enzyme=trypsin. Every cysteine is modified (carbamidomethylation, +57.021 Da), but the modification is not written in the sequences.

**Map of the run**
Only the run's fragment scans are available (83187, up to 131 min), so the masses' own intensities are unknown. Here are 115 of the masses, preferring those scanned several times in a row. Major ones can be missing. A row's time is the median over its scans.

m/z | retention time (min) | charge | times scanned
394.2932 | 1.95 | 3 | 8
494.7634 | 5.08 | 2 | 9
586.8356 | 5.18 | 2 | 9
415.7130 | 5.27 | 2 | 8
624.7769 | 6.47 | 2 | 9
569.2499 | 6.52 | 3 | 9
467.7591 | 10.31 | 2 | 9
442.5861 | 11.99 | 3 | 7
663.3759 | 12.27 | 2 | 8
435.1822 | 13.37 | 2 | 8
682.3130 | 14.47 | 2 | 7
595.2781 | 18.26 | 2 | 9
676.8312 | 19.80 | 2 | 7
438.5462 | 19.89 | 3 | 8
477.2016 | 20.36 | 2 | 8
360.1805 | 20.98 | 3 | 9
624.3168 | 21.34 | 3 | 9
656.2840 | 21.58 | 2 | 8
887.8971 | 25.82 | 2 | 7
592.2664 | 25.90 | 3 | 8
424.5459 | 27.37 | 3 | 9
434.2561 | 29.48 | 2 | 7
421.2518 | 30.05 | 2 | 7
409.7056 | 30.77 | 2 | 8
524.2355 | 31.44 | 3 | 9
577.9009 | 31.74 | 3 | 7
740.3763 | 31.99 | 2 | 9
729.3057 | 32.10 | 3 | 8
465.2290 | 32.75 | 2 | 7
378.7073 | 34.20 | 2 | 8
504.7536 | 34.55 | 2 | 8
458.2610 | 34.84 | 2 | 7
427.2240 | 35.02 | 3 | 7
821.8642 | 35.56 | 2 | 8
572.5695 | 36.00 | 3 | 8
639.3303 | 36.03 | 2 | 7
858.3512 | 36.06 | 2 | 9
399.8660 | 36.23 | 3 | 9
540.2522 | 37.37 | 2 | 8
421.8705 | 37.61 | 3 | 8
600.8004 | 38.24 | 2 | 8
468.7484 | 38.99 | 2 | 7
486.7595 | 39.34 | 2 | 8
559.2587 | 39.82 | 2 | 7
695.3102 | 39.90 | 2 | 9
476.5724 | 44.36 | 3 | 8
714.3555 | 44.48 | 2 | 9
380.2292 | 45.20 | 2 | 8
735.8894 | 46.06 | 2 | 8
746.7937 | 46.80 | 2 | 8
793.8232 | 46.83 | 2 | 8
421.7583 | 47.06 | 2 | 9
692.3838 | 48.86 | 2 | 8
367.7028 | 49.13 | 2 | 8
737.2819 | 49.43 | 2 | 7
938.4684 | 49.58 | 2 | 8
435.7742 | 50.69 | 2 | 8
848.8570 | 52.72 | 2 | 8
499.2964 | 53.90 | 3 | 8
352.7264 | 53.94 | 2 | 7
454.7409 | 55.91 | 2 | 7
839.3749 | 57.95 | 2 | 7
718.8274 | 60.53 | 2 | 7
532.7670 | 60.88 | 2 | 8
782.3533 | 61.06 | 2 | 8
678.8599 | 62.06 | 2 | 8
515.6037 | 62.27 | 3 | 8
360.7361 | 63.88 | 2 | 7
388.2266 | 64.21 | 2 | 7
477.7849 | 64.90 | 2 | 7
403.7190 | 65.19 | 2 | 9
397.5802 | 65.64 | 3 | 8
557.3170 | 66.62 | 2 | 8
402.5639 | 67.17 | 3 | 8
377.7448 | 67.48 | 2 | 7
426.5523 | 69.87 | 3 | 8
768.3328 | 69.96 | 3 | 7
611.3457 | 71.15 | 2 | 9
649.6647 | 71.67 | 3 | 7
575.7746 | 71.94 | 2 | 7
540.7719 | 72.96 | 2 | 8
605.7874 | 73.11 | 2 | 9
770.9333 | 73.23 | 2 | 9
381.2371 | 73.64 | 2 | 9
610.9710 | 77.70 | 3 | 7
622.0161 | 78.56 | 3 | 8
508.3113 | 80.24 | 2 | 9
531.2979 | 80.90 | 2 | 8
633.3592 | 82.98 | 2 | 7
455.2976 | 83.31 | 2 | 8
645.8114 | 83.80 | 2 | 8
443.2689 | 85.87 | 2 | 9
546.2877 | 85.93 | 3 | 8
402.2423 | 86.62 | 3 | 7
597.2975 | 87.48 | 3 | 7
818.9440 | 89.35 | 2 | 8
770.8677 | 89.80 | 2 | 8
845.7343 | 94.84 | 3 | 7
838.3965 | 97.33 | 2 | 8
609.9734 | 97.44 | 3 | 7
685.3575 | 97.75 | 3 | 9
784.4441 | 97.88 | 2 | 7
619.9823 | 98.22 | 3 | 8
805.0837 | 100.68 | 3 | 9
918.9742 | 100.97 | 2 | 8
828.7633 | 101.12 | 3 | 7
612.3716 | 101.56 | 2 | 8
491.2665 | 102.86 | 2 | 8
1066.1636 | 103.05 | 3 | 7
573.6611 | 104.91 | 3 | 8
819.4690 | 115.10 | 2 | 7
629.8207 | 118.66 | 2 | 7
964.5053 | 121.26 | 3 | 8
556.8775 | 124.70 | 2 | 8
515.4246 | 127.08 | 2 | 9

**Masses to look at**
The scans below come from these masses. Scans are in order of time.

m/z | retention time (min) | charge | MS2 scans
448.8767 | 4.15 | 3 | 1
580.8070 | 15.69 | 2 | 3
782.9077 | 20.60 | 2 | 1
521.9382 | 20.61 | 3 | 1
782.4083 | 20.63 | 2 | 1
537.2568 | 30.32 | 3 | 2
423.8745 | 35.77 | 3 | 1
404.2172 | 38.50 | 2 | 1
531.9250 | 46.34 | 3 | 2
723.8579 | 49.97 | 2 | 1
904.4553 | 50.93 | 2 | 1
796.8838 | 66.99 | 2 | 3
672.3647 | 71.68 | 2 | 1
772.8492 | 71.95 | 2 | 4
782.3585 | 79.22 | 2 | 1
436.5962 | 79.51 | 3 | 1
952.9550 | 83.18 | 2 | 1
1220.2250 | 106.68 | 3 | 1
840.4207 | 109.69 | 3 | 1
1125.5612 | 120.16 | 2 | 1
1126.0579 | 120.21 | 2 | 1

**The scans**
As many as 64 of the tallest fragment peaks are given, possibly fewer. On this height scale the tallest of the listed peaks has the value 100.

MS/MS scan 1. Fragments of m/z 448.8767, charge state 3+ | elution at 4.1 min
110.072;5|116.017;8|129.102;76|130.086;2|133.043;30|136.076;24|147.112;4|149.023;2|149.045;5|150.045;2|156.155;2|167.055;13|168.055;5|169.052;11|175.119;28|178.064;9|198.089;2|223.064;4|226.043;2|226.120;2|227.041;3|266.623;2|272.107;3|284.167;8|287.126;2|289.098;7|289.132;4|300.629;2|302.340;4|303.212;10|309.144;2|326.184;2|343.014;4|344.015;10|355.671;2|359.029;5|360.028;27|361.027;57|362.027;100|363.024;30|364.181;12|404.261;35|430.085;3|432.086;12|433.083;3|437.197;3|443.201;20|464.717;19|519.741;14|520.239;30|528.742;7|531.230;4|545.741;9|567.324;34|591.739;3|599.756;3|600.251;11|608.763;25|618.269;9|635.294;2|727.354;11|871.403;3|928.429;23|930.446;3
Sequences that fit:
1. KCQGGSCYTKR [very high, 99%]
Fragment annotation:
110.072;5 <none>|116.017;8 <none>|129.102;76 <none>|130.086;2 <none>|133.043;30 <immonium C(cam)>|136.076;24 <immonium Y>|147.112;4 <none>|149.023;2 <none>|149.045;5 <none>|150.045;2 <none>|156.155;2 <none>|167.055;13 <none>|168.055;5 <none>|169.052;11 <none>|175.119;28 <y1>|178.064;9 <none>|198.089;2 <none>|223.064;4 <none>|226.043;2 <none>|226.120;2 <none>|227.041;3 <none>|266.623;2 <none>|272.107;3 <b2-NH3>|284.167;8 <y4++>|287.126;2 <none>|289.098;7 <int CQ>|289.132;4 <b2>|300.629;2 <b6-H2O++>|302.340;4 <none>|303.212;10 <y2>|309.144;2 <none>|326.184;2 <none>|343.014;4 <none>|344.015;10 <none>|355.671;2 <y5-NH3++>|359.029;5 <none>|360.028;27 <none>|361.027;57 <none>|362.027;100 <none>|363.024;30 <none>|364.181;12 <y5++>|404.261;35 <y3>|430.085;3 <none>|432.086;12 <none>|433.083;3 <none>|437.197;3 <none>|443.201;20 <p-NH3+++>|464.717;19 <y8++>|519.741;14 <y9-H2O++>|520.239;30 <y9-NH3++>|528.742;7 <y9++>|531.230;4 <b5>|545.741;9 <none>|567.324;34 <y4>|591.739;3 <none>|599.756;3 <y10-H2O++>|600.251;11 <b6-H2O>|608.763;25 <y10++>|618.269;9 <b6>|635.294;2 <none>|727.354;11 <y5>|871.403;3 <y7>|928.429;23 <y8>|930.446;3 <none>

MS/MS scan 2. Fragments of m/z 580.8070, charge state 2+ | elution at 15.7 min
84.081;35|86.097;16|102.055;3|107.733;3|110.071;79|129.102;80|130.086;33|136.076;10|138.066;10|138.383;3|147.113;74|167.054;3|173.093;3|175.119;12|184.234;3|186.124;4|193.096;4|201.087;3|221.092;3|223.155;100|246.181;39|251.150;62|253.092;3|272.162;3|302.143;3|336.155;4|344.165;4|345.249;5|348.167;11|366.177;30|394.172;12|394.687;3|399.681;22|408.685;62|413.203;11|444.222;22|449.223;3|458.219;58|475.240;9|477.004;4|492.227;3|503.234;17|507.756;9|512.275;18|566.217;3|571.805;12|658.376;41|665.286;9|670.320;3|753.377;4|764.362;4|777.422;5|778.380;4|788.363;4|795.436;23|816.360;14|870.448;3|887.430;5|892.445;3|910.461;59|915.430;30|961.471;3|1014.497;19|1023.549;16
Sequences that fit:
1. HIDHPSEVVK [very high, 99%]
Fragment annotation:
84.081;35 <immonium K-NH3>|86.097;16 <immonium L/I>|102.055;3 <immonium E>|107.733;3 <none>|110.071;79 <immonium H>|129.102;80 <y1-H2O>|130.086;33 <y1-NH3>|136.076;10 <none>|138.066;10 <none>|138.383;3 <none>|147.113;74 <y1>|167.054;3 <none>|173.093;3 <none>|175.119;12 <none>|184.234;3 <none>|186.124;4 <none>|193.096;4 <none>|201.087;3 <none>|221.092;3 <none>|223.155;100 <a2>|246.181;39 <y2>|251.150;62 <b2>|253.092;3 <int DH>|272.162;3 <y5-H2O++>|302.143;3 <none>|336.155;4 <none>|344.165;4 <b6++>|345.249;5 <y3>|348.167;11 <b3-H2O>|366.177;30 <b3>|394.172;12 <none>|394.687;3 <none>|399.681;22 <b7-H2O++>|408.685;62 <b7++>|413.203;11 <int PSEV>|444.222;22 <none>|449.223;3 <none>|458.219;58 <b8++>|475.240;9 <a4>|477.004;4 <none>|492.227;3 <none>|503.234;17 <b4>|507.756;9 <b9++>|512.275;18 <y9++>|566.217;3 <none>|571.805;12 <p-H2O++>|658.376;41 <y6>|665.286;9 <none>|670.320;3 <none>|753.377;4 <none>|764.362;4 <none>|777.422;5 <y7-H2O>|778.380;4 <none>|788.363;4 <a7>|795.436;23 <y7>|816.360;14 <b7>|870.448;3 <none>|887.430;5 <a8>|892.445;3 <y8-H2O>|910.461;59 <y8>|915.430;30 <b8>|961.471;3 <none>|1014.497;19 <b9>|1023.549;16 <y9>

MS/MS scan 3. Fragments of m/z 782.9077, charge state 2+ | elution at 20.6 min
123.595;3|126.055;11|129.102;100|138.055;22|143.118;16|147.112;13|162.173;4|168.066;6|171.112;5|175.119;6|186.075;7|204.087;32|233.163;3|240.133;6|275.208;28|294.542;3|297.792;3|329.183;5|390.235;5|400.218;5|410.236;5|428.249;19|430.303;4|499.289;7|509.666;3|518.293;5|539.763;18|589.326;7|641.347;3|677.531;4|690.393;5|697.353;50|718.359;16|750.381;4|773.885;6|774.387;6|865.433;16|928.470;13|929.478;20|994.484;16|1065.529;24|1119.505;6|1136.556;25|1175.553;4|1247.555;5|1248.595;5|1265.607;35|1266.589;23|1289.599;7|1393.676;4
Sequences that fit:
1. AVKEAAEFEAQDKK selected as M+1 [very high, 99%]
Fragment annotation:
123.595;3 <none>|126.055;11 <none>|129.102;100 <y1-H2O>|138.055;22 <none>|143.118;16 <a2>|147.112;13 <y1>|162.173;4 <none>|168.066;6 <none>|171.112;5 <b2>|175.119;6 <none>|186.075;7 <none>|204.087;32 <none>|233.163;3 <none>|240.133;6 <none>|275.208;28 <y2>|294.542;3 <none>|297.792;3 <none>|329.183;5 <int KEA>|390.235;5 <y3>|400.218;5 <int KEAA>|410.236;5 <b4-H2O>|428.249;19 <b4>|430.303;4 <none>|499.289;7 <b5>|509.666;3 <none>|518.293;5 <y4>|539.763;18 <none>|589.326;7 <y5>|641.347;3 <none>|677.531;4 <none>|690.393;5 <none>|697.353;50 <y12++>|718.359;16 <y6>|750.381;4 <none>|773.885;6 <p-NH3++>|774.387;6 <p-NH3++ isotope>|865.433;16 <y7>|928.470;13 <none>|929.478;20 <none>|994.484;16 <y8>|1065.529;24 <y9>|1119.505;6 <none>|1136.556;25 <y10>|1175.553;4 <none>|1247.555;5 <none>|1248.595;5 <y11-NH3>|1265.607;35 <y11>|1266.589;23 <none>|1289.599;7 <b12>|1393.676;4 <y12>

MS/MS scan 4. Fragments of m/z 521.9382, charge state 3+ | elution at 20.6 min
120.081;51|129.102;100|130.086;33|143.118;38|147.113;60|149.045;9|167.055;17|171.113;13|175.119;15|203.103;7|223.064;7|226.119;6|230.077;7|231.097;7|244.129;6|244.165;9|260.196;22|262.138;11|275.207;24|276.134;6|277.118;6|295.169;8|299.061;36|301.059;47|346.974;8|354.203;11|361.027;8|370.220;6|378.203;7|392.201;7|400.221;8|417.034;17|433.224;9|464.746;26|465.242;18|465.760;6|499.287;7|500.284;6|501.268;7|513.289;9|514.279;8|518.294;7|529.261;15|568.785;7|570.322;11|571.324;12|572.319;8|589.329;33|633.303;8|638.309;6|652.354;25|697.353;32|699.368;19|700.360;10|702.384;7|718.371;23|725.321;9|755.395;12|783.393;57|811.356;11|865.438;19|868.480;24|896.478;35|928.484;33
Sequences that fit:
1. AVKEAAEFEAQDKK [very high, 99%]
Fragment annotation:
120.081;51 <immonium F>|129.102;100 <y1-H2O>|130.086;33 <y1-NH3>|143.118;38 <a2>|147.113;60 <y1>|149.045;9 <none>|167.055;17 <none>|171.113;13 <b2>|175.119;15 <none>|203.103;7 <none>|223.064;7 <none>|226.119;6 <none>|230.077;7 <none>|231.097;7 <none>|244.129;6 <none>|244.165;9 <none>|260.196;22 <none>|262.138;11 <none>|275.207;24 <y2>|276.134;6 <none>|277.118;6 <none>|295.169;8 <y5++>|299.061;36 <none>|301.059;47 <none>|346.974;8 <none>|354.203;11 <none>|361.027;8 <none>|370.220;6 <none>|378.203;7 <none>|392.201;7 <none>|400.221;8 <int KEAA>|417.034;17 <none>|433.224;9 <y7++>|464.746;26 <none>|465.242;18 <none>|465.760;6 <none>|499.287;7 <b5>|500.284;6 <y4-H2O>|501.268;7 <y4-NH3>|513.289;9 <none>|514.279;8 <none>|518.294;7 <y4>|529.261;15 <none>|568.785;7 <y10++>|570.322;11 <b6>|571.324;12 <y5-H2O>|572.319;8 <none>|589.329;33 <y5>|633.303;8 <y11++>|638.309;6 <none>|652.354;25 <none>|697.353;32 <y12++>|699.368;19 <b7>|700.360;10 <y6-H2O>|702.384;7 <none>|718.371;23 <y6>|725.321;9 <none>|755.395;12 <none>|783.393;57 <none>|811.356;11 <none>|865.438;19 <y7>|868.480;24 <none>|896.478;35 <none>|928.484;33 <none>

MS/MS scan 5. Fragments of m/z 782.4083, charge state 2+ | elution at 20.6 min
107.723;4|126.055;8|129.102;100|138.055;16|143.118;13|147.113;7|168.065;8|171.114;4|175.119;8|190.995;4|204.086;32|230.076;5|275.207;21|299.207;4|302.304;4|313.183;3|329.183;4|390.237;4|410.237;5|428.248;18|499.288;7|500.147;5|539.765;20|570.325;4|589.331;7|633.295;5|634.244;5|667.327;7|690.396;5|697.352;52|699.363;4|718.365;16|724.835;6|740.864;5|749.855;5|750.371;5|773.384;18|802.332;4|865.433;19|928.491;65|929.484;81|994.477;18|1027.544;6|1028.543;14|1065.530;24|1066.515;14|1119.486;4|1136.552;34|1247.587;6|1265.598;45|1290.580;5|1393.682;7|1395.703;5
The same neutral mass as scan 4, at another charge and at about the same time. Recurring here: that scan's b7, y1, y2, y5, y6, y7, y11++ and y12++.
Sequences that fit:
1. AVKEAAEFEAQDKK [very high, 99%]
Fragment annotation:
107.723;4 <none>|126.055;8 <none>|129.102;100 <y1-H2O>|138.055;16 <none>|143.118;13 <a2>|147.113;7 <y1>|168.065;8 <none>|171.114;4 <b2>|175.119;8 <none>|190.995;4 <none>|204.086;32 <none>|230.076;5 <none>|275.207;21 <y2>|299.207;4 <b3>|302.304;4 <none>|313.183;3 <none>|329.183;4 <int KEA>|390.237;4 <y3>|410.237;5 <b4-H2O>|428.248;18 <b4>|499.288;7 <b5>|500.147;5 <none>|539.765;20 <none>|570.325;4 <b6>|589.331;7 <y5>|633.295;5 <y11++>|634.244;5 <none>|667.327;7 <none>|690.396;5 <none>|697.352;52 <y12++>|699.363;4 <b7>|718.365;16 <y6>|724.835;6 <none>|740.864;5 <none>|749.855;5 <none>|750.371;5 <none>|773.384;18 <p-H2O++>|802.332;4 <none>|865.433;19 <y7>|928.491;65 <none>|929.484;81 <none>|994.477;18 <y8>|1027.544;6 <none>|1028.543;14 <none>|1065.530;24 <y9>|1066.515;14 <none>|1119.486;4 <none>|1136.552;34 <y10>|1247.587;6 <y11-H2O>|1265.598;45 <y11>|1290.580;5 <none>|1393.682;7 <y12>|1395.703;5 <none>

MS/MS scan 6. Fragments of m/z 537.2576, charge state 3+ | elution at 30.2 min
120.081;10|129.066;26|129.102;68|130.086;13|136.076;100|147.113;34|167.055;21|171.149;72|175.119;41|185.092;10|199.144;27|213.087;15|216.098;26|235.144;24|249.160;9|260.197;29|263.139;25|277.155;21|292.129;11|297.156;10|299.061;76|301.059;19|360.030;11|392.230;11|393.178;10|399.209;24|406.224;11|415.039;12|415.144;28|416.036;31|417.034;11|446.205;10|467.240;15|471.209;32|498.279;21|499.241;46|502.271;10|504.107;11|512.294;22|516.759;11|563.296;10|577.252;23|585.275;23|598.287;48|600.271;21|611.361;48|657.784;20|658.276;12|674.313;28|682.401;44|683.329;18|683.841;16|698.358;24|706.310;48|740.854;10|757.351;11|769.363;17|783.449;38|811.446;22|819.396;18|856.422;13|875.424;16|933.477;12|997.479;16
Sequences that fit:
1. VVPDSDPAKEM(+15.99)YSR [high, 90%]
Fragment annotation:
120.081;10 <none>|129.066;26 <none>|129.102;68 <none>|130.086;13 <none>|136.076;100 <immonium Y>|147.113;34 <none>|167.055;21 <none>|171.149;72 <a2>|175.119;41 <y1>|185.092;10 <none>|199.144;27 <b2>|213.087;15 <none>|216.098;26 <none>|235.144;24 <none>|249.160;9 <none>|260.197;29 <none>|263.139;25 <none>|277.155;21 <none>|292.129;11 <none>|297.156;10 <none>|299.061;76 <none>|301.059;19 <none>|360.030;11 <none>|392.230;11 <none>|393.178;10 <none>|399.209;24 <none>|406.224;11 <none>|415.039;12 <none>|415.144;28 <int PDSD>|416.036;31 <none>|417.034;11 <none>|446.205;10 <none>|467.240;15 <y8-CH4SO++>|471.209;32 <y12+++>|498.279;21 <none>|499.241;46 <y8++>|502.271;10 <none>|504.107;11 <none>|512.294;22 <none>|516.759;11 <none>|563.296;10 <none>|577.252;23 <none>|585.275;23 <none>|598.287;48 <none>|600.271;21 <y10++>|611.361;48 <none>|657.784;20 <y11++>|658.276;12 <none>|674.313;28 <y12-CH4SO++>|682.401;44 <none>|683.329;18 <none>|683.841;16 <none>|698.358;24 <none>|706.310;48 <y12++>|740.854;10 <none>|757.351;11 <none>|769.363;17 <none>|783.449;38 <none>|811.446;22 <none>|819.396;18 <none>|856.422;13 <none>|875.424;16 <none>|933.477;12 <y8-CH4SO>|997.479;16 <y8>
Likely co-fragmented peptide: AGYTAVISHR (2+), giving b2 (129.066), b3 (292.129), b4 (393.178), y3 (399.209), y4 (512.294), y5 (611.361), y6 (682.401), y7 (783.449)

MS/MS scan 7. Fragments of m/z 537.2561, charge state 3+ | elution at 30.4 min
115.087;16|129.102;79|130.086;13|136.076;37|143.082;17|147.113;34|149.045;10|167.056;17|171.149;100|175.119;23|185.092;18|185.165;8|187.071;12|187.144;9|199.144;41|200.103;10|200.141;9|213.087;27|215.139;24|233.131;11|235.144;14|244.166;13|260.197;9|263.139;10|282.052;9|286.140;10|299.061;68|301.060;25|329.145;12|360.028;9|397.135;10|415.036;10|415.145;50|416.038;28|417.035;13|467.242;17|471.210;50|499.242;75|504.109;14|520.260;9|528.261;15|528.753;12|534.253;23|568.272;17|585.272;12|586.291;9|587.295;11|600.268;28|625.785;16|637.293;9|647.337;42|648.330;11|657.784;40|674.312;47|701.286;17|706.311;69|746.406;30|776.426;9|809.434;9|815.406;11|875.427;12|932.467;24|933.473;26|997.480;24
Same precursor as scan 6 and at about the same time. Shared peaks include scan 6's b2, y1, y8, y8++, y10++, y11++, y12++ and y12+++.
Sequences that fit:
1. VVPDSDPAKEM(+15.99)YSR [high, 90%]
Fragment annotation:
115.087;16 <none>|129.102;79 <none>|130.086;13 <none>|136.076;37 <immonium Y>|143.082;17 <none>|147.113;34 <none>|149.045;10 <none>|167.056;17 <none>|171.149;100 <a2>|175.119;23 <y1>|185.092;18 <none>|185.165;8 <none>|187.071;12 <none>|187.144;9 <none>|199.144;41 <b2>|200.103;10 <none>|200.141;9 <none>|213.087;27 <none>|215.139;24 <none>|233.131;11 <none>|235.144;14 <none>|244.166;13 <none>|260.197;9 <none>|263.139;10 <none>|282.052;9 <none>|286.140;10 <none>|299.061;68 <none>|301.060;25 <none>|329.145;12 <none>|360.028;9 <none>|397.135;10 <none>|415.036;10 <none>|415.145;50 <int PDSD>|416.038;28 <none>|417.035;13 <none>|467.242;17 <y8-CH4SO++>|471.210;50 <y12+++>|499.242;75 <y8++>|504.109;14 <none>|520.260;9 <none>|528.261;15 <none>|528.753;12 <none>|534.253;23 <none>|568.272;17 <y10-CH4SO++>|585.272;12 <none>|586.291;9 <none>|587.295;11 <none>|600.268;28 <y10++>|625.785;16 <y11-CH4SO++>|637.293;9 <y5-CH4SO>|647.337;42 <none>|648.330;11 <none>|657.784;40 <y11++>|674.312;47 <y12-CH4SO++>|701.286;17 <y5>|706.311;69 <y12++>|746.406;30 <none>|776.426;9 <none>|809.434;9 <none>|815.406;11 <none>|875.427;12 <none>|932.467;24 <none>|933.473;26 <y8-CH4SO>|997.480;24 <y8>

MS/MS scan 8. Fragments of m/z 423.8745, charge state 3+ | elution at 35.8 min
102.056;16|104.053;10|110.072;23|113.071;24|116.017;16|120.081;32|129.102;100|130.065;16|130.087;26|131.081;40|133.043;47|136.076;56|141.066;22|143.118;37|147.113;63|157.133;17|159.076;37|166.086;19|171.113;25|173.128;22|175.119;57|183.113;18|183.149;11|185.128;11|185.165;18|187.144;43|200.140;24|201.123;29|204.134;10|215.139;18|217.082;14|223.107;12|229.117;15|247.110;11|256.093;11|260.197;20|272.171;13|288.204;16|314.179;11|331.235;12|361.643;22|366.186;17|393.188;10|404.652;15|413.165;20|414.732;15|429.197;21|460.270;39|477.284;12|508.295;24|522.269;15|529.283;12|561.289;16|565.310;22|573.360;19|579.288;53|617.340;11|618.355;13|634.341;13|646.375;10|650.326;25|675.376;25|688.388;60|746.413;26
Sequences that fit: unknown

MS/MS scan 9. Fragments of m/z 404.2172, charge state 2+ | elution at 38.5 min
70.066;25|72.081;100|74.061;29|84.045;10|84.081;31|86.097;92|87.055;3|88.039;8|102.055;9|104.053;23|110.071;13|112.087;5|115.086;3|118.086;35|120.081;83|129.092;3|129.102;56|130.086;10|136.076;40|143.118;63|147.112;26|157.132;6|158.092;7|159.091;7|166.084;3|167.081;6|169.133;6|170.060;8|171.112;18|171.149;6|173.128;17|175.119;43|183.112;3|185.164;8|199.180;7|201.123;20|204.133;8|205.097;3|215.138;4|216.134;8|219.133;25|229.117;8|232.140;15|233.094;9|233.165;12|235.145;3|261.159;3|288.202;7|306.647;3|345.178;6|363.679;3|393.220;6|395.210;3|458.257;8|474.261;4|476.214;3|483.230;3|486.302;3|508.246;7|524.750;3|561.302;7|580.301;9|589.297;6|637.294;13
Sequences that fit:
1. SKEIMTV [high, 95%]
Fragment annotation:
70.066;25 <none>|72.081;100 <immonium V>|74.061;29 <immonium T>|84.045;10 <immonium E-H2O>|84.081;31 <immonium K-NH3>|86.097;92 <immonium L/I>|87.055;3 <none>|88.039;8 <none>|102.055;9 <immonium E>|104.053;23 <immonium M>|110.071;13 <none>|112.087;5 <none>|115.086;3 <none>|118.086;35 <y1>|120.081;83 <none>|129.092;3 <none>|129.102;56 <none>|130.086;10 <none>|136.076;40 <none>|143.118;63 <none>|147.112;26 <none>|157.132;6 <none>|158.092;7 <none>|159.091;7 <none>|166.084;3 <none>|167.081;6 <none>|169.133;6 <none>|170.060;8 <none>|171.112;18 <none>|171.149;6 <none>|173.128;17 <none>|175.119;43 <none>|183.112;3 <none>|185.164;8 <none>|199.180;7 <none>|201.123;20 <y2-H2O>|204.133;8 <none>|205.097;3 <none>|215.138;4 <none>|216.134;8 <b2>|219.133;25 <y2>|229.117;8 <none>|232.140;15 <none>|233.094;9 <none>|233.165;12 <none>|235.145;3 <none>|261.159;3 <none>|288.202;7 <none>|306.647;3 <none>|345.178;6 <b3>|363.679;3 <none>|393.220;6 <none>|395.210;3 <p-H2O++>|458.257;8 <b4>|474.261;4 <none>|476.214;3 <none>|483.230;3 <none>|486.302;3 <none>|508.246;7 <none>|524.750;3 <none>|561.302;7 <a5>|580.301;9 <none>|589.297;6 <b5>|637.294;13 <none>

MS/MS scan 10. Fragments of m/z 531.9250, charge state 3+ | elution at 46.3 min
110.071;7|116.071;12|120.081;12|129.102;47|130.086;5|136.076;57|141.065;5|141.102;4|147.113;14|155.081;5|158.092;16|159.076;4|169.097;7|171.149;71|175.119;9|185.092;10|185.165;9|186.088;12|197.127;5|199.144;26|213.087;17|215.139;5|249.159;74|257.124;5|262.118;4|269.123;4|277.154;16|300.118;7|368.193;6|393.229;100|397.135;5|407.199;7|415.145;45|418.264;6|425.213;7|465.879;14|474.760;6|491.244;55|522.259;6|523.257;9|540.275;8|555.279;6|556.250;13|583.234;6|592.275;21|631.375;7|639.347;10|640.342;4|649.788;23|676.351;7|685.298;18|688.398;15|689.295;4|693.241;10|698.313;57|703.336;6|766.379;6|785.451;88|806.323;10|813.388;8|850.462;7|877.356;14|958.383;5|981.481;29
Relative to scan 7, this peptide measures about 15.99 Da lighter. The peaks in common include that scan's b2 and y1. Moved by the same mass, divided by the ion's charge: that scan's y5 to 685.298, y8 to 981.481, y8++ to 491.244, y10++ to 592.275, y11++ to 649.788.
Sequences that fit:
1. VVPDSDPAKEMYSR [very high, 99%]
Fragment annotation:
110.071;7 <none>|116.071;12 <none>|120.081;12 <none>|129.102;47 <none>|130.086;5 <none>|136.076;57 <immonium Y>|141.065;5 <none>|141.102;4 <none>|147.113;14 <none>|155.081;5 <none>|158.092;16 <y1-NH3>|159.076;4 <none>|169.097;7 <none>|171.149;71 <a2>|175.119;9 <y1>|185.092;10 <none>|185.165;9 <none>|186.088;12 <none>|197.127;5 <none>|199.144;26 <b2>|213.087;17 <none>|215.139;5 <none>|249.159;74 <none>|257.124;5 <none>|262.118;4 <none>|269.123;4 <none>|277.154;16 <none>|300.118;7 <int PDS>|368.193;6 <none>|393.229;100 <none>|397.135;5 <none>|407.199;7 <y6++>|415.145;45 <int PDSD>|418.264;6 <none>|425.213;7 <y3>|465.879;14 <y12+++>|474.760;6 <none>|491.244;55 <y8++>|522.259;6 <none>|523.257;9 <none>|540.275;8 <none>|555.279;6 <none>|556.250;13 <y4>|583.234;6 <int PDSDPA>|592.275;21 <y10++>|631.375;7 <none>|639.347;10 <none>|640.342;4 <none>|649.788;23 <y11++>|676.351;7 <none>|685.298;18 <y5>|688.398;15 <none>|689.295;4 <none>|693.241;10 <none>|698.313;57 <y12++>|703.336;6 <none>|766.379;6 <none>|785.451;88 <none>|806.323;10 <none>|813.388;8 <y6>|850.462;7 <none>|877.356;14 <none>|958.383;5 <none>|981.481;29 <y8>

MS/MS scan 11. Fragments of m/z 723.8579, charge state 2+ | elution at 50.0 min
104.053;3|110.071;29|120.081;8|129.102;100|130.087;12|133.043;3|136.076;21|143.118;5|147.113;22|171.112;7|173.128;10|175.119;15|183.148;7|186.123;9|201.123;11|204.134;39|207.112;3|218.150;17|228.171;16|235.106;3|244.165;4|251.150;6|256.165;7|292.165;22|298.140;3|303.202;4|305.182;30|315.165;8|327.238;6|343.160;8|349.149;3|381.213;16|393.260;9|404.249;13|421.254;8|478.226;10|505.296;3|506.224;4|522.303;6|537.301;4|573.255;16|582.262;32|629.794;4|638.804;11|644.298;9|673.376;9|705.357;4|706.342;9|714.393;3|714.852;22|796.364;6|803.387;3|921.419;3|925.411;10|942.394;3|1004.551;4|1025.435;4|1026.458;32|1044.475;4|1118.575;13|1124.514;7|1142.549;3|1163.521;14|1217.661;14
Sequences that fit:
1. GLLHTECMTVTGK [very high, 99%]
Fragment annotation:
104.053;3 <immonium M>|110.071;29 <immonium H>|120.081;8 <none>|129.102;100 <y1-H2O>|130.087;12 <y1-NH3>|133.043;3 <immonium C(cam)>|136.076;21 <none>|143.118;5 <a2>|147.113;22 <y1>|171.112;7 <b2>|173.128;10 <int TV-CO>|175.119;15 <none>|183.148;7 <none>|186.123;9 <y2-H2O>|201.123;11 <int TV>|204.134;39 <y2>|207.112;3 <none>|218.150;17 <none>|228.171;16 <none>|235.106;3 <none>|244.165;4 <none>|251.150;6 <int LH>|256.165;7 <none>|292.165;22 <none>|298.140;3 <none>|303.202;4 <none>|305.182;30 <y3>|315.165;8 <none>|327.238;6 <none>|343.160;8 <none>|349.149;3 <none>|381.213;16 <none>|393.260;9 <a4>|404.249;13 <y4>|421.254;8 <b4>|478.226;10 <none>|505.296;3 <y5>|506.224;4 <none>|522.303;6 <b5>|537.301;4 <none>|573.255;16 <y10-H2O++>|582.262;32 <y10++>|629.794;4 <y11-H2O++>|638.804;11 <y11++>|644.298;9 <none>|673.376;9 <none>|705.357;4 <none>|706.342;9 <none>|714.393;3 <none>|714.852;22 <p-H2O++>|796.364;6 <y7>|803.387;3 <none>|921.419;3 <none>|925.411;10 <y8>|942.394;3 <none>|1004.551;4 <none>|1025.435;4 <none>|1026.458;32 <y9>|1044.475;4 <none>|1118.575;13 <none>|1124.514;7 <b10-H2O>|1142.549;3 <none>|1163.521;14 <y10>|1217.661;14 <none>

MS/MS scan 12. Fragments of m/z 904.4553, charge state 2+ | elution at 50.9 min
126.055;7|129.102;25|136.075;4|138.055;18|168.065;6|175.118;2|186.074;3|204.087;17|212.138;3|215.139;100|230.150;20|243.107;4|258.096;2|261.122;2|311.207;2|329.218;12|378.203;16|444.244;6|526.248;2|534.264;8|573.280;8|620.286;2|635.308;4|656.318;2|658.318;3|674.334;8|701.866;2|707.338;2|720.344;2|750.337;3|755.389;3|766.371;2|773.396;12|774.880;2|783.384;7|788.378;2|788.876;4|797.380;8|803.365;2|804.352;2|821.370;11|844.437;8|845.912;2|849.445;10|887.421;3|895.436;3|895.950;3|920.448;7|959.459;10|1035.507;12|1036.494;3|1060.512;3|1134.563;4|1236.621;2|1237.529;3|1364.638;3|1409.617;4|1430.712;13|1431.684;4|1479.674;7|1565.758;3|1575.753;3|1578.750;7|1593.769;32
Sequences that fit:
1. TKVDETVADTKNGAYPV [very high, 99%]
Fragment annotation:
126.055;7 <none>|129.102;25 <none>|136.075;4 <immonium Y>|138.055;18 <none>|168.065;6 <none>|175.118;2 <none>|186.074;3 <none>|204.087;17 <none>|212.138;3 <b2-H2O>|215.139;100 <y2>|230.150;20 <b2>|243.107;4 <int NGA>|258.096;2 <none>|261.122;2 <int YP>|311.207;2 <b3-H2O>|329.218;12 <b3>|378.203;16 <y3>|444.244;6 <b4>|526.248;2 <none>|534.264;8 <none>|573.280;8 <b5>|620.286;2 <none>|635.308;4 <none>|656.318;2 <b6-H2O>|658.318;3 <none>|674.334;8 <b6>|701.866;2 <none>|707.338;2 <b14-NH3++>|720.344;2 <none>|750.337;3 <none>|755.389;3 <b7-H2O>|766.371;2 <none>|773.396;12 <b7>|774.880;2 <none>|783.384;7 <none>|788.378;2 <b15-H2O++>|788.876;4 <b15-NH3++>|797.380;8 <b15++>|803.365;2 <none>|804.352;2 <none>|821.370;11 <none>|844.437;8 <b8>|845.912;2 <b16++>|849.445;10 <y8>|887.421;3 <none>|895.436;3 <p-H2O++>|895.950;3 <p-NH3++>|920.448;7 <none>|959.459;10 <b9>|1035.507;12 <y10>|1036.494;3 <none>|1060.512;3 <b10>|1134.563;4 <y11>|1236.621;2 <none>|1237.529;3 <none>|1364.638;3 <none>|1409.617;4 <none>|1430.712;13 <b14>|1431.684;4 <none>|1479.674;7 <y14>|1565.758;3 <none>|1575.753;3 <b15-H2O>|1578.750;7 <y15>|1593.769;32 <b15>

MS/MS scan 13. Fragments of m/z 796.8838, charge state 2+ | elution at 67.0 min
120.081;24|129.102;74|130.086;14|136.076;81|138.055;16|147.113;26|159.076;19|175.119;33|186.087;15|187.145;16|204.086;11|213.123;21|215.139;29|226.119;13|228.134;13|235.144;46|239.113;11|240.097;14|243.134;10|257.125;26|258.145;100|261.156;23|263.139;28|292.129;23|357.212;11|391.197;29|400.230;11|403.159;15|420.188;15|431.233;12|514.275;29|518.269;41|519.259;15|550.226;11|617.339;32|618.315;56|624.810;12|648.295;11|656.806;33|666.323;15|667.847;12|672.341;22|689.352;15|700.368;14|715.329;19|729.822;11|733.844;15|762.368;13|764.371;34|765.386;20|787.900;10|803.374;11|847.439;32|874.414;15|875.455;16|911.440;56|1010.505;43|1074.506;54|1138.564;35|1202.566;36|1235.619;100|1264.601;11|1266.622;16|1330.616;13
Sequences that fit:
1. VYQQYFM(+15.99)VSNAAR [very high, 99%]
Fragment annotation:
120.081;24 <immonium F>|129.102;74 <none>|130.086;14 <none>|136.076;81 <immonium Y>|138.055;16 <none>|147.113;26 <none>|159.076;19 <none>|175.119;33 <y1>|186.087;15 <none>|187.145;16 <none>|204.086;11 <none>|213.123;21 <none>|215.139;29 <none>|226.119;13 <none>|228.134;13 <none>|235.144;46 <a2>|239.113;11 <none>|240.097;14 <none>|243.134;10 <none>|257.125;26 <int NAA>|258.145;100 <none>|261.156;23 <none>|263.139;28 <b2>|292.129;23 <none>|357.212;11 <none>|391.197;29 <b3>|400.230;11 <none>|403.159;15 <none>|420.188;15 <int YQQ>|431.233;12 <y4>|514.275;29 <none>|518.269;41 <y5>|519.259;15 <b4>|550.226;11 <none>|617.339;32 <y6>|618.315;56 <none>|624.810;12 <none>|648.295;11 <none>|656.806;33 <y11-H2O++>|666.323;15 <none>|667.847;12 <none>|672.341;22 <none>|689.352;15 <none>|700.368;14 <none>|715.329;19 <none>|729.822;11 <none>|733.844;15 <none>|762.368;13 <none>|764.371;34 <y7>|765.386;20 <none>|787.900;10 <none>|803.374;11 <none>|847.439;32 <y8-CH4SO>|874.414;15 <none>|875.455;16 <none>|911.440;56 <y8>|1010.505;43 <y9-CH4SO>|1074.506;54 <y9>|1138.564;35 <y10-CH4SO>|1202.566;36 <y10>|1235.619;100 <none>|1264.601;11 <none>|1266.622;16 <y11-CH4SO>|1330.616;13 <y11>

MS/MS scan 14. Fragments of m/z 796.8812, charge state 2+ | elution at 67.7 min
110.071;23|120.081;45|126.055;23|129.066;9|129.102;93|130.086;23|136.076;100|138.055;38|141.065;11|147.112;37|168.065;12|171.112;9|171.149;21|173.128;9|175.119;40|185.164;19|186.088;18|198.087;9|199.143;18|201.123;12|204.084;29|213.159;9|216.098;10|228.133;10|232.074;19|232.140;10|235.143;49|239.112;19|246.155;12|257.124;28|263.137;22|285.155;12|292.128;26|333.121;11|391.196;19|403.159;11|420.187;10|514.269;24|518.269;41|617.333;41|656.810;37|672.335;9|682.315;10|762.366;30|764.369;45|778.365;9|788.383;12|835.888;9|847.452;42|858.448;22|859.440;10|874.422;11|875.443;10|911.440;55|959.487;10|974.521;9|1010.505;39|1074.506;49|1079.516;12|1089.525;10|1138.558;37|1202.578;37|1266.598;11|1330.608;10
Same precursor as scan 13. The peaks in common include scan 13's y1, y5, y6, y7, y8, y9, y10 and y11.
Sequences that fit:
1. VYQQYFM(+15.99)VSNAAR [very high, 99%]
Fragment annotation:
110.071;23 <none>|120.081;45 <immonium F>|126.055;23 <none>|129.066;9 <none>|129.102;93 <none>|130.086;23 <none>|136.076;100 <immonium Y>|138.055;38 <none>|141.065;11 <none>|147.112;37 <none>|168.065;12 <none>|171.112;9 <none>|171.149;21 <none>|173.128;9 <none>|175.119;40 <y1>|185.164;19 <none>|186.088;18 <int NA>|198.087;9 <none>|199.143;18 <none>|201.123;12 <none>|204.084;29 <none>|213.159;9 <none>|216.098;10 <none>|228.133;10 <none>|232.074;19 <none>|232.140;10 <none>|235.143;49 <a2>|239.112;19 <none>|246.155;12 <y2>|257.124;28 <int QQ>|263.137;22 <b2>|285.155;12 <none>|292.128;26 <int YQ>|333.121;11 <none>|391.196;19 <b3>|403.159;11 <none>|420.187;10 <int YQQ>|514.269;24 <none>|518.269;41 <y5>|617.333;41 <y6>|656.810;37 <y11-H2O++>|672.335;9 <none>|682.315;10 <b5>|762.366;30 <none>|764.369;45 <y7>|778.365;9 <none>|788.383;12 <none>|835.888;9 <none>|847.452;42 <none>|858.448;22 <none>|859.440;10 <none>|874.422;11 <none>|875.443;10 <none>|911.440;55 <y8>|959.487;10 <none>|974.521;9 <none>|1010.505;39 <y9-CH4SO>|1074.506;49 <y9>|1079.516;12 <none>|1089.525;10 <none>|1138.558;37 <y10-CH4SO>|1202.578;37 <y10>|1266.598;11 <none>|1330.608;10 <y11>

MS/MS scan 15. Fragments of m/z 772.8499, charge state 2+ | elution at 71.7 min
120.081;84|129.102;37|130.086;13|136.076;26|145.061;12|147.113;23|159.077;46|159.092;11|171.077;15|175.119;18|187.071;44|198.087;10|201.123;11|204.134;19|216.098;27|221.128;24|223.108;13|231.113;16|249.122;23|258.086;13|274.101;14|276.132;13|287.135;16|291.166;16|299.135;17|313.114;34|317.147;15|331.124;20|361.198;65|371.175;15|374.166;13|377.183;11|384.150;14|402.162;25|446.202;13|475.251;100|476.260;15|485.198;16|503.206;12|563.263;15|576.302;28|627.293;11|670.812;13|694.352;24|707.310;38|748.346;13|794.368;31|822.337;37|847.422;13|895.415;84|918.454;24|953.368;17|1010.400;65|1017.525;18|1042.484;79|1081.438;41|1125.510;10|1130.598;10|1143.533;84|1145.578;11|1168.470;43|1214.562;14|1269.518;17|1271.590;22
Sequences that fit:
1. DASGATFTW(+31.99)TPSSGK [high, 90%]
Fragment annotation:
120.081;84 <immonium F>|129.102;37 <y1-H2O>|130.086;13 <y1-NH3>|136.076;26 <none>|145.061;12 <int SG>|147.113;23 <y1>|159.077;46 <a2>|159.092;11 <immonium W>|171.077;15 <none>|175.119;18 <none>|187.071;44 <b2>|198.087;10 <int ASG-H2O>|201.123;11 <none>|204.134;19 <y2>|216.098;27 <int ASG>|221.128;24 <int TF-CO>|223.108;13 <none>|231.113;16 <int TF-H2O>|249.122;23 <int TF>|258.086;13 <none>|274.101;14 <b3>|276.132;13 <none>|287.135;16 <int ASGA>|291.166;16 <y3>|299.135;17 <none>|313.114;34 <b4-H2O>|317.147;15 <int SGAT>|331.124;20 <b4>|361.198;65 <none>|371.175;15 <none>|374.166;13 <a5>|377.183;11 <int GATF>|384.150;14 <b5-H2O>|402.162;25 <b5>|446.202;13 <none>|475.251;100 <y5>|476.260;15 <none>|485.198;16 <b6-H2O>|503.206;12 <b6>|563.263;15 <y10-H2O++>|576.302;28 <y6>|627.293;11 <y12-H2O++>|670.812;13 <y13-H2O++>|694.352;24 <none>|707.310;38 <none>|748.346;13 <none>|794.368;31 <y7>|822.337;37 <none>|847.422;13 <none>|895.415;84 <y8>|918.454;24 <none>|953.368;17 <none>|1010.400;65 <none>|1017.525;18 <none>|1042.484;79 <y9>|1081.438;41 <none>|1125.510;10 <none>|1130.598;10 <none>|1143.533;84 <y10>|1145.578;11 <none>|1168.470;43 <none>|1214.562;14 <y11>|1269.518;17 <none>|1271.590;22 <y12>

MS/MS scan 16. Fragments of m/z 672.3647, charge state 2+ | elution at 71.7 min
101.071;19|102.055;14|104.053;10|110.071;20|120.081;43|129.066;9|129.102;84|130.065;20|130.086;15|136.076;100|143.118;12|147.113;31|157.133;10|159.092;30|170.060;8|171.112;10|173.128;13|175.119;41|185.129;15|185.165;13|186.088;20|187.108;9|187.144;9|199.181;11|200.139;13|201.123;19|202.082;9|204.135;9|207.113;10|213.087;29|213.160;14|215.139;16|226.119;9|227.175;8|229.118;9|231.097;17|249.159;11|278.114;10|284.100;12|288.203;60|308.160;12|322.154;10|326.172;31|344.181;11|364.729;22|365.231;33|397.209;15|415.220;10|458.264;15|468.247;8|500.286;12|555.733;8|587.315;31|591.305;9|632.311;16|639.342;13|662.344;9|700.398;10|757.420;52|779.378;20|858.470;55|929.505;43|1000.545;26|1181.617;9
Sequences that fit:
1. ETLAATGISPDIR [very high, 99%]
Fragment annotation:
101.071;19 <none>|102.055;14 <a1>|104.053;10 <none>|110.071;20 <none>|120.081;43 <none>|129.066;9 <none>|129.102;84 <none>|130.065;20 <none>|130.086;15 <none>|136.076;100 <none>|143.118;12 <none>|147.113;31 <none>|157.133;10 <none>|159.092;30 <none>|170.060;8 <none>|171.112;10 <none>|173.128;13 <none>|175.119;41 <y1>|185.129;15 <none>|185.165;13 <none>|186.088;20 <none>|187.108;9 <none>|187.144;9 <none>|199.181;11 <none>|200.139;13 <none>|201.123;19 <none>|202.082;9 <none>|204.135;9 <none>|207.113;10 <none>|213.087;29 <b2-H2O>|213.160;14 <none>|215.139;16 <none>|226.119;9 <none>|227.175;8 <none>|229.118;9 <none>|231.097;17 <b2>|249.159;11 <none>|278.114;10 <none>|284.100;12 <none>|288.203;60 <y2>|308.160;12 <none>|322.154;10 <none>|326.172;31 <b3-H2O>|344.181;11 <b3>|364.729;22 <none>|365.231;33 <none>|397.209;15 <b4-H2O>|415.220;10 <b4>|458.264;15 <none>|468.247;8 <b5-H2O>|500.286;12 <y4>|555.733;8 <none>|587.315;31 <y5>|591.305;9 <none>|632.311;16 <none>|639.342;13 <none>|662.344;9 <none>|700.398;10 <y6>|757.420;52 <b8>|779.378;20 <none>|858.470;55 <y8>|929.505;43 <y9>|1000.545;26 <y10>|1181.617;9 <none>

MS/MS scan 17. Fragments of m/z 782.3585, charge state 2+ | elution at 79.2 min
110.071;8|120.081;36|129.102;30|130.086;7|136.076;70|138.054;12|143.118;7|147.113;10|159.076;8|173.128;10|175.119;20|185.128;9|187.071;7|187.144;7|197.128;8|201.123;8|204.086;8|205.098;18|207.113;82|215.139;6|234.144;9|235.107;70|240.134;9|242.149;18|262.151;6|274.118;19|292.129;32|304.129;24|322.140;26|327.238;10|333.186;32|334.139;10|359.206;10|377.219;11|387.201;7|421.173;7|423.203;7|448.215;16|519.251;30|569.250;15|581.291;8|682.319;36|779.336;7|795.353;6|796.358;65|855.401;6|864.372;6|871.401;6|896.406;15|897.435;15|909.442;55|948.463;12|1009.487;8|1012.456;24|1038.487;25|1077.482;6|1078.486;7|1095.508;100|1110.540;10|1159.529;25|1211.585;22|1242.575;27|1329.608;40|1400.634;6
Sequences that fit:
1. YASFGELNYADASR [very high, 99%]
Fragment annotation:
110.071;8 <none>|120.081;36 <immonium F>|129.102;30 <none>|130.086;7 <none>|136.076;70 <immonium Y>|138.054;12 <none>|143.118;7 <none>|147.113;10 <none>|159.076;8 <int AS>|173.128;10 <none>|175.119;20 <y1>|185.128;9 <none>|187.071;7 <int GE>|187.144;7 <none>|197.128;8 <none>|201.123;8 <none>|204.086;8 <none>|205.098;18 <int FG>|207.113;82 <a2>|215.139;6 <none>|234.144;9 <none>|235.107;70 <b2>|240.134;9 <none>|242.149;18 <none>|262.151;6 <y2>|274.118;19 <int SFG-H2O>|292.129;32 <int SFG>|304.129;24 <b3-H2O>|322.140;26 <b3>|327.238;10 <none>|333.186;32 <y3>|334.139;10 <int FGE>|359.206;10 <none>|377.219;11 <none>|387.201;7 <none>|421.173;7 <int SFGE>|423.203;7 <none>|448.215;16 <y4>|519.251;30 <y5>|569.250;15 <none>|581.291;8 <none>|682.319;36 <y6>|779.336;7 <y7-NH3>|795.353;6 <none>|796.358;65 <y7>|855.401;6 <none>|864.372;6 <none>|871.401;6 <none>|896.406;15 <none>|897.435;15 <none>|909.442;55 <y8>|948.463;12 <none>|1009.487;8 <none>|1012.456;24 <none>|1038.487;25 <y9>|1077.482;6 <none>|1078.486;7 <y10-NH3>|1095.508;100 <y10>|1110.540;10 <none>|1159.529;25 <none>|1211.585;22 <none>|1242.575;27 <y11>|1329.608;40 <y12>|1400.634;6 <y13>

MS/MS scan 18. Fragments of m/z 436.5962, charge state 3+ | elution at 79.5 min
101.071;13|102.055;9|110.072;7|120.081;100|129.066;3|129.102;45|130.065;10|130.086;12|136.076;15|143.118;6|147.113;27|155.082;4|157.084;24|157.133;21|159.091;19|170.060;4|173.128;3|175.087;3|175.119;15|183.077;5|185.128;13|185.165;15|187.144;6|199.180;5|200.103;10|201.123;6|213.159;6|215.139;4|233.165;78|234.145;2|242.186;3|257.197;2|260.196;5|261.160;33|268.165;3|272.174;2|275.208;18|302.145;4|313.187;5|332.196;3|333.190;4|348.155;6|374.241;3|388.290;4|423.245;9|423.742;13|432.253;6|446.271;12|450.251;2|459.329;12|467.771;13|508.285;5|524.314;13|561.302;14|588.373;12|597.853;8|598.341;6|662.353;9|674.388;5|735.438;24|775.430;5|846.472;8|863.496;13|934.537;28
Sequences that fit:
1. IFLAQFEAIKK [very high, 99%]
Fragment annotation:
101.071;13 <immonium Q>|102.055;9 <immonium E>|110.072;7 <none>|120.081;100 <immonium F>|129.066;3 <none>|129.102;45 <y1-H2O>|130.065;10 <none>|130.086;12 <y1-NH3>|136.076;15 <none>|143.118;6 <none>|147.113;27 <y1>|155.082;4 <none>|157.084;24 <none>|157.133;21 <int LA-CO>|159.091;19 <none>|170.060;4 <none>|173.128;3 <none>|175.087;3 <none>|175.119;15 <none>|183.077;5 <none>|185.128;13 <int LA>|185.165;15 <none>|187.144;6 <none>|199.180;5 <none>|200.103;10 <int AQ>|201.123;6 <none>|213.159;6 <none>|215.139;4 <none>|233.165;78 <a2>|234.145;2 <none>|242.186;3 <int IK>|257.197;2 <y2-H2O>|260.196;5 <none>|261.160;33 <b2>|268.165;3 <none>|272.174;2 <none>|275.208;18 <y2>|302.145;4 <none>|313.187;5 <int LAQ>|332.196;3 <int FLA>|333.190;4 <none>|348.155;6 <int FEA>|374.241;3 <b3>|388.290;4 <y3>|423.245;9 <y7-H2O++>|423.742;13 <y7-NH3++>|432.253;6 <y7++>|446.271;12 <none>|450.251;2 <none>|459.329;12 <y4>|467.771;13 <y8++>|508.285;5 <none>|524.314;13 <y9++>|561.302;14 <none>|588.373;12 <y5>|597.853;8 <y10++>|598.341;6 <none>|662.353;9 <none>|674.388;5 <none>|735.438;24 <y6>|775.430;5 <none>|846.472;8 <y7-NH3>|863.496;13 <y7>|934.537;28 <y8>

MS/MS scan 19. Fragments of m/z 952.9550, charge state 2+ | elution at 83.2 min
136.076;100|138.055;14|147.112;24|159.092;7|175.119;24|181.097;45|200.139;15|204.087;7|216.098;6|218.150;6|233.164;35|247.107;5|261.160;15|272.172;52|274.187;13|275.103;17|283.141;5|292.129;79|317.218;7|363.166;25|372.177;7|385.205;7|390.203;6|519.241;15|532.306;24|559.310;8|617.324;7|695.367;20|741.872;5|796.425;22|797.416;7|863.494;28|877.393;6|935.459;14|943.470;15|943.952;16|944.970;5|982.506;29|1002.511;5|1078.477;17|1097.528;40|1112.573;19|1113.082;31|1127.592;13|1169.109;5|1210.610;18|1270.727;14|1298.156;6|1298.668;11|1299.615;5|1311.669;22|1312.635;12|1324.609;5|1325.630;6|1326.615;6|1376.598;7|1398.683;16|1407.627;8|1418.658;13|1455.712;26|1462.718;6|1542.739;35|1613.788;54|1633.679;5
Sequences that fit:
1. YQASGSTIDWTYSQGIK [very high, 99%]
Fragment annotation:
136.076;100 <immonium Y>|138.055;14 <none>|147.112;24 <y1>|159.092;7 <immonium W>|175.119;24 <none>|181.097;45 <none>|200.139;15 <none>|204.087;7 <none>|216.098;6 <int SQ>|218.150;6 <none>|233.164;35 <none>|247.107;5 <none>|261.160;15 <none>|272.172;52 <none>|274.187;13 <none>|275.103;17 <b2-NH3>|283.141;5 <none>|292.129;79 <b2>|317.218;7 <y3>|363.166;25 <b3>|372.177;7 <none>|385.205;7 <none>|390.203;6 <none>|519.241;15 <none>|532.306;24 <y5>|559.310;8 <none>|617.324;7 <none>|695.367;20 <y6>|741.872;5 <none>|796.425;22 <y7>|797.416;7 <none>|863.494;28 <none>|877.393;6 <none>|935.459;14 <none>|943.470;15 <none>|943.952;16 <p-H2O++>|944.970;5 <none>|982.506;29 <y8>|1002.511;5 <none>|1078.477;17 <none>|1097.528;40 <y9>|1112.573;19 <none>|1113.082;31 <none>|1127.592;13 <none>|1169.109;5 <none>|1210.610;18 <y10>|1270.727;14 <none>|1298.156;6 <none>|1298.668;11 <none>|1299.615;5 <none>|1311.669;22 <y11>|1312.635;12 <none>|1324.609;5 <none>|1325.630;6 <none>|1326.615;6 <none>|1376.598;7 <none>|1398.683;16 <y12>|1407.627;8 <none>|1418.658;13 <none>|1455.712;26 <y13>|1462.718;6 <none>|1542.739;35 <y14>|1613.788;54 <y15>|1633.679;5 <none>

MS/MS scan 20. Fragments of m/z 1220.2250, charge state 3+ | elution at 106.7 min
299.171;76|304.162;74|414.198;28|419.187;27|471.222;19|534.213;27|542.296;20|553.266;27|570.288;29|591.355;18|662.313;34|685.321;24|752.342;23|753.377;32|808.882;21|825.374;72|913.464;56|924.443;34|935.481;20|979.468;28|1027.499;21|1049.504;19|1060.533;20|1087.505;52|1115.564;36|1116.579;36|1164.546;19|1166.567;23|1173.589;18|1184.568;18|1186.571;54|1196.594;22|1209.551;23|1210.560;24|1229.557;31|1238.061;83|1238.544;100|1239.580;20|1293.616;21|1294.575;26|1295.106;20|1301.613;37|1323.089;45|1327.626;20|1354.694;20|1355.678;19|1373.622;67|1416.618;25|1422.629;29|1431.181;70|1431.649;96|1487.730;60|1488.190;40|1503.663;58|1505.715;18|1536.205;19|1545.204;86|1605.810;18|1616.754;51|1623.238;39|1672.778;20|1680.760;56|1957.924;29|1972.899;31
Sequences that fit:
1. NALDGVDIDTGIGTEDDAGNVLSDDVYVYKDDER [very high, 99%]
Fragment annotation:
299.171;76 <b3>|304.162;74 <y2>|414.198;28 <b4>|419.187;27 <y3>|471.222;19 <b5>|534.213;27 <y4>|542.296;20 <a6>|553.266;27 <b6-NH3>|570.288;29 <b6>|591.355;18 <none>|662.313;34 <y5>|685.321;24 <b7>|752.342;23 <y12++>|753.377;32 <none>|808.882;21 <y13++>|825.374;72 <y6>|913.464;56 <none>|924.443;34 <y7>|935.481;20 <none>|979.468;28 <y17++>|1027.499;21 <none>|1049.504;19 <none>|1060.533;20 <none>|1087.505;52 <y8>|1115.564;36 <none>|1116.579;36 <none>|1164.546;19 <none>|1166.567;23 <b12-H2O>|1173.589;18 <none>|1184.568;18 <b12>|1186.571;54 <y9>|1196.594;22 <none>|1209.551;23 <y21++>|1210.560;24 <none>|1229.557;31 <none>|1238.061;83 <y22++>|1238.544;100 <none>|1239.580;20 <none>|1293.616;21 <none>|1294.575;26 <y23++>|1295.106;20 <none>|1301.613;37 <y10>|1323.089;45 <y24++>|1327.626;20 <none>|1354.694;20 <none>|1355.678;19 <none>|1373.622;67 <y25++>|1416.618;25 <y11>|1422.629;29 <y26-NH3++>|1431.181;70 <none>|1431.649;96 <none>|1487.730;60 <none>|1488.190;40 <none>|1503.663;58 <y12>|1505.715;18 <none>|1536.205;19 <y28-H2O++>|1545.204;86 <y28++>|1605.810;18 <none>|1616.754;51 <y13>|1623.238;39 <y30++>|1672.778;20 <none>|1680.760;56 <y31++>|1957.924;29 <y17>|1972.899;31 <none>

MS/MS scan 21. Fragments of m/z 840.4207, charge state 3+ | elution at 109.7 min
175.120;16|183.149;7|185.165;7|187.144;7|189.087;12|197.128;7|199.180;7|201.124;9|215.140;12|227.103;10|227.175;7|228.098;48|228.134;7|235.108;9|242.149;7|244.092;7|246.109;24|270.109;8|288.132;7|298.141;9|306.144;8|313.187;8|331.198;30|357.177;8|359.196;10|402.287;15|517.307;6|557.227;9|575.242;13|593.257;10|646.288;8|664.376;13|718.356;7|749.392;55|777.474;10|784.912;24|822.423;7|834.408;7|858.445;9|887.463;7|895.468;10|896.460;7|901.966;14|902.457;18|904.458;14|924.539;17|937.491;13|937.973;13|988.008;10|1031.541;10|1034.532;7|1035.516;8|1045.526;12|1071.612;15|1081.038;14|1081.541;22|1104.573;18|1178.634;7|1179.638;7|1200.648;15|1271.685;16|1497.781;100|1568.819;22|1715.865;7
Sequences that fit:
1. STGIADTASFAPEAEFFIFDKVR [very high, 99%]
Fragment annotation:
175.120;16 <y1>|183.149;7 <none>|185.165;7 <none>|187.144;7 <none>|189.087;12 <b2>|197.128;7 <none>|199.180;7 <none>|201.124;9 <none>|215.140;12 <none>|227.103;10 <int PE>|227.175;7 <none>|228.098;48 <b3-H2O>|228.134;7 <none>|235.108;9 <int SF>|242.149;7 <int GIA>|244.092;7 <none>|246.109;24 <b3>|270.109;8 <none>|288.132;7 <none>|298.141;9 <int APE>|306.144;8 <int ASF>|313.187;8 <none>|331.198;30 <a4>|357.177;8 <int GIAD>|359.196;10 <b4>|402.287;15 <y3>|517.307;6 <y4>|557.227;9 <none>|575.242;13 <none>|593.257;10 <none>|646.288;8 <none>|664.376;13 <y5>|718.356;7 <none>|749.392;55 <y12++>|777.474;10 <y6>|784.912;24 <y13++>|822.423;7 <none>|834.408;7 <p-H2O+++>|858.445;9 <y14++>|887.463;7 <none>|895.468;10 <none>|896.460;7 <none>|901.966;14 <y15++>|902.457;18 <none>|904.458;14 <none>|924.539;17 <y7>|937.491;13 <y16++>|937.973;13 <none>|988.008;10 <y17++>|1031.541;10 <none>|1034.532;7 <none>|1035.516;8 <none>|1045.526;12 <y18++>|1071.612;15 <y8>|1081.038;14 <y19++>|1081.541;22 <y19++ isotope>|1104.573;18 <none>|1178.634;7 <none>|1179.638;7 <none>|1200.648;15 <y9>|1271.685;16 <y10>|1497.781;100 <y12>|1568.819;22 <y13>|1715.865;7 <y14>

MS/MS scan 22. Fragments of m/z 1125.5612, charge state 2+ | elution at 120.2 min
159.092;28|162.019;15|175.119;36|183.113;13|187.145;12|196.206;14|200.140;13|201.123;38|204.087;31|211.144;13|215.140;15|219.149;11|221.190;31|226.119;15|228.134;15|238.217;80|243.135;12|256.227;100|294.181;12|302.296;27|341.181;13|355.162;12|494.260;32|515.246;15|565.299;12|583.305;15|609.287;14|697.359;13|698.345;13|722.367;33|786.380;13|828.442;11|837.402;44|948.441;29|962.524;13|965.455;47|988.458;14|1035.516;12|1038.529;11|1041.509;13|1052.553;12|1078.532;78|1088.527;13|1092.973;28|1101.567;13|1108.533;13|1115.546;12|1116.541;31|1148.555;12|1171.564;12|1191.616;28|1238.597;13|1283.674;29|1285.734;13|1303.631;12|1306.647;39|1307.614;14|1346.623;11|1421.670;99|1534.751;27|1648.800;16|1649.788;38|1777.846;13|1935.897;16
Sequences that fit:
1. LSIGTENIDDIIQDLDEAFK selected as M+1 [very high, 99%]
Fragment annotation:
159.092;28 <none>|162.019;15 <none>|175.119;36 <none>|183.113;13 <b2-H2O>|187.145;12 <none>|196.206;14 <none>|200.140;13 <int NI-CO>|201.123;38 <b2>|204.087;31 <none>|211.144;13 <none>|215.140;15 <none>|219.149;11 <none>|221.190;31 <none>|226.119;15 <none>|228.134;15 <int NI>|238.217;80 <none>|243.135;12 <none>|256.227;100 <none>|294.181;12 <y2>|302.296;27 <none>|341.181;13 <none>|355.162;12 <none>|494.260;32 <y4>|515.246;15 <none>|565.299;12 <none>|583.305;15 <b6-H2O>|609.287;14 <y5>|697.359;13 <b7-H2O>|698.345;13 <b7-NH3>|722.367;33 <y6>|786.380;13 <none>|828.442;11 <b8>|837.402;44 <y7>|948.441;29 <y8-NH3>|962.524;13 <none>|965.455;47 <y8>|988.458;14 <none>|1035.516;12 <none>|1038.529;11 <none>|1041.509;13 <none>|1052.553;12 <none>|1078.532;78 <y9>|1088.527;13 <none>|1092.973;28 <none>|1101.567;13 <none>|1108.533;13 <none>|1115.546;12 <none>|1116.541;31 <p-NH3++>|1148.555;12 <none>|1171.564;12 <b11>|1191.616;28 <y10>|1238.597;13 <none>|1283.674;29 <none>|1285.734;13 <none>|1303.631;12 <none>|1306.647;39 <y11>|1307.614;14 <none>|1346.623;11 <none>|1421.670;99 <y12>|1534.751;27 <y13>|1648.800;16 <y14>|1649.788;38 <none>|1777.846;13 <y15>|1935.897;16 <y17>

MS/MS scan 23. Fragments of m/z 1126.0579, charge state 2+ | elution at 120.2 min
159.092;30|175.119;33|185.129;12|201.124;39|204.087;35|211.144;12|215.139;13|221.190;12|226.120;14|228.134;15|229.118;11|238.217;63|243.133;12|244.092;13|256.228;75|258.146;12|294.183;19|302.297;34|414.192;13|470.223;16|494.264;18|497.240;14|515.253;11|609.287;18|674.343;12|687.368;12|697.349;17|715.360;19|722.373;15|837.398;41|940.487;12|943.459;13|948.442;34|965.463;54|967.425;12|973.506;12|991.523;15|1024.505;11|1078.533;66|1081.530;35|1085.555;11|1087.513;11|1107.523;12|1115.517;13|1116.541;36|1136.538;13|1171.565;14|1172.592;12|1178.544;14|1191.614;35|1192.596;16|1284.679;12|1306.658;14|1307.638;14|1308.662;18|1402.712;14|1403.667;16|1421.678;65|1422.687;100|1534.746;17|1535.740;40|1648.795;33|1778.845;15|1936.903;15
Sequences that fit:
1. LSIGTENIDDIIQDLDEAFK selected as M+2 [high, 85%]
Fragment annotation:
159.092;30 <none>|175.119;33 <none>|185.129;12 <none>|201.124;39 <b2>|204.087;35 <none>|211.144;12 <none>|215.139;13 <none>|221.190;12 <none>|226.120;14 <none>|228.134;15 <int NI>|229.118;11 <int ID>|238.217;63 <none>|243.133;12 <none>|244.092;13 <int EN>|256.228;75 <none>|258.146;12 <int SIG>|294.183;19 <y2>|302.297;34 <none>|414.192;13 <none>|470.223;16 <none>|494.264;18 <y4>|497.240;14 <none>|515.253;11 <none>|609.287;18 <y5>|674.343;12 <none>|687.368;12 <a7>|697.349;17 <b7-H2O>|715.360;19 <b7>|722.373;15 <y6>|837.398;41 <y7>|940.487;12 <none>|943.459;13 <b9>|948.442;34 <y8-NH3>|965.463;54 <y8>|967.425;12 <none>|973.506;12 <none>|991.523;15 <none>|1024.505;11 <none>|1078.533;66 <y9>|1081.530;35 <none>|1085.555;11 <none>|1087.513;11 <none>|1107.523;12 <none>|1115.517;13 <none>|1116.541;36 <p-NH3++>|1136.538;13 <none>|1171.565;14 <b11>|1172.592;12 <none>|1178.544;14 <none>|1191.614;35 <y10>|1192.596;16 <none>|1284.679;12 <b12>|1306.658;14 <y11>|1307.638;14 <none>|1308.662;18 <none>|1402.712;14 <none>|1403.667;16 <y12-H2O>|1421.678;65 <y12>|1422.687;100 <y12 isotope>|1534.746;17 <y13>|1535.740;40 <y13 isotope>|1648.795;33 <y14>|1778.845;15 <none>|1936.903;15 <none>

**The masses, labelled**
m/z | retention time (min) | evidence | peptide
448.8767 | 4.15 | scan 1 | KCQGGSCYTKR
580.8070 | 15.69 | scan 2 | HIDHPSEVVK
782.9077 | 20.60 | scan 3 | AVKEAAEFEAQDKK selected as M+1
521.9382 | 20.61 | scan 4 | AVKEAAEFEAQDKK
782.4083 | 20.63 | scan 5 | AVKEAAEFEAQDKK
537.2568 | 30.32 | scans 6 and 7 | VVPDSDPAKEM(+15.99)YSR
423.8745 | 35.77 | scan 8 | not assigned
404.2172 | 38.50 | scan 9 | SKEIMTV
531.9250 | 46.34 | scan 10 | VVPDSDPAKEMYSR
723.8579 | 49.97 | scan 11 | GLLHTECMTVTGK
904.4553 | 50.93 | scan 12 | TKVDETVADTKNGAYPV
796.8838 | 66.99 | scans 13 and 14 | VYQQYFM(+15.99)VSNAAR
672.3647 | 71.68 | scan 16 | ETLAATGISPDIR
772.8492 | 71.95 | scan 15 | DASGATFTW(+31.99)TPSSGK
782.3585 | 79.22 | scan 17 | YASFGELNYADASR
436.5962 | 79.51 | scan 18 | IFLAQFEAIKK
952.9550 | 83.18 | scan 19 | YQASGSTIDWTYSQGIK
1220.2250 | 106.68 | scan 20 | NALDGVDIDTGIGTEDDAGNVLSDDVYVYKDDER
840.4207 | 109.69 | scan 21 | STGIADTASFAPEAEFFIFDKVR
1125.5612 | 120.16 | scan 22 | LSIGTENIDDIIQDLDEAFK selected as M+1
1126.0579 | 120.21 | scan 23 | LSIGTENIDDIIQDLDEAFK selected as M+2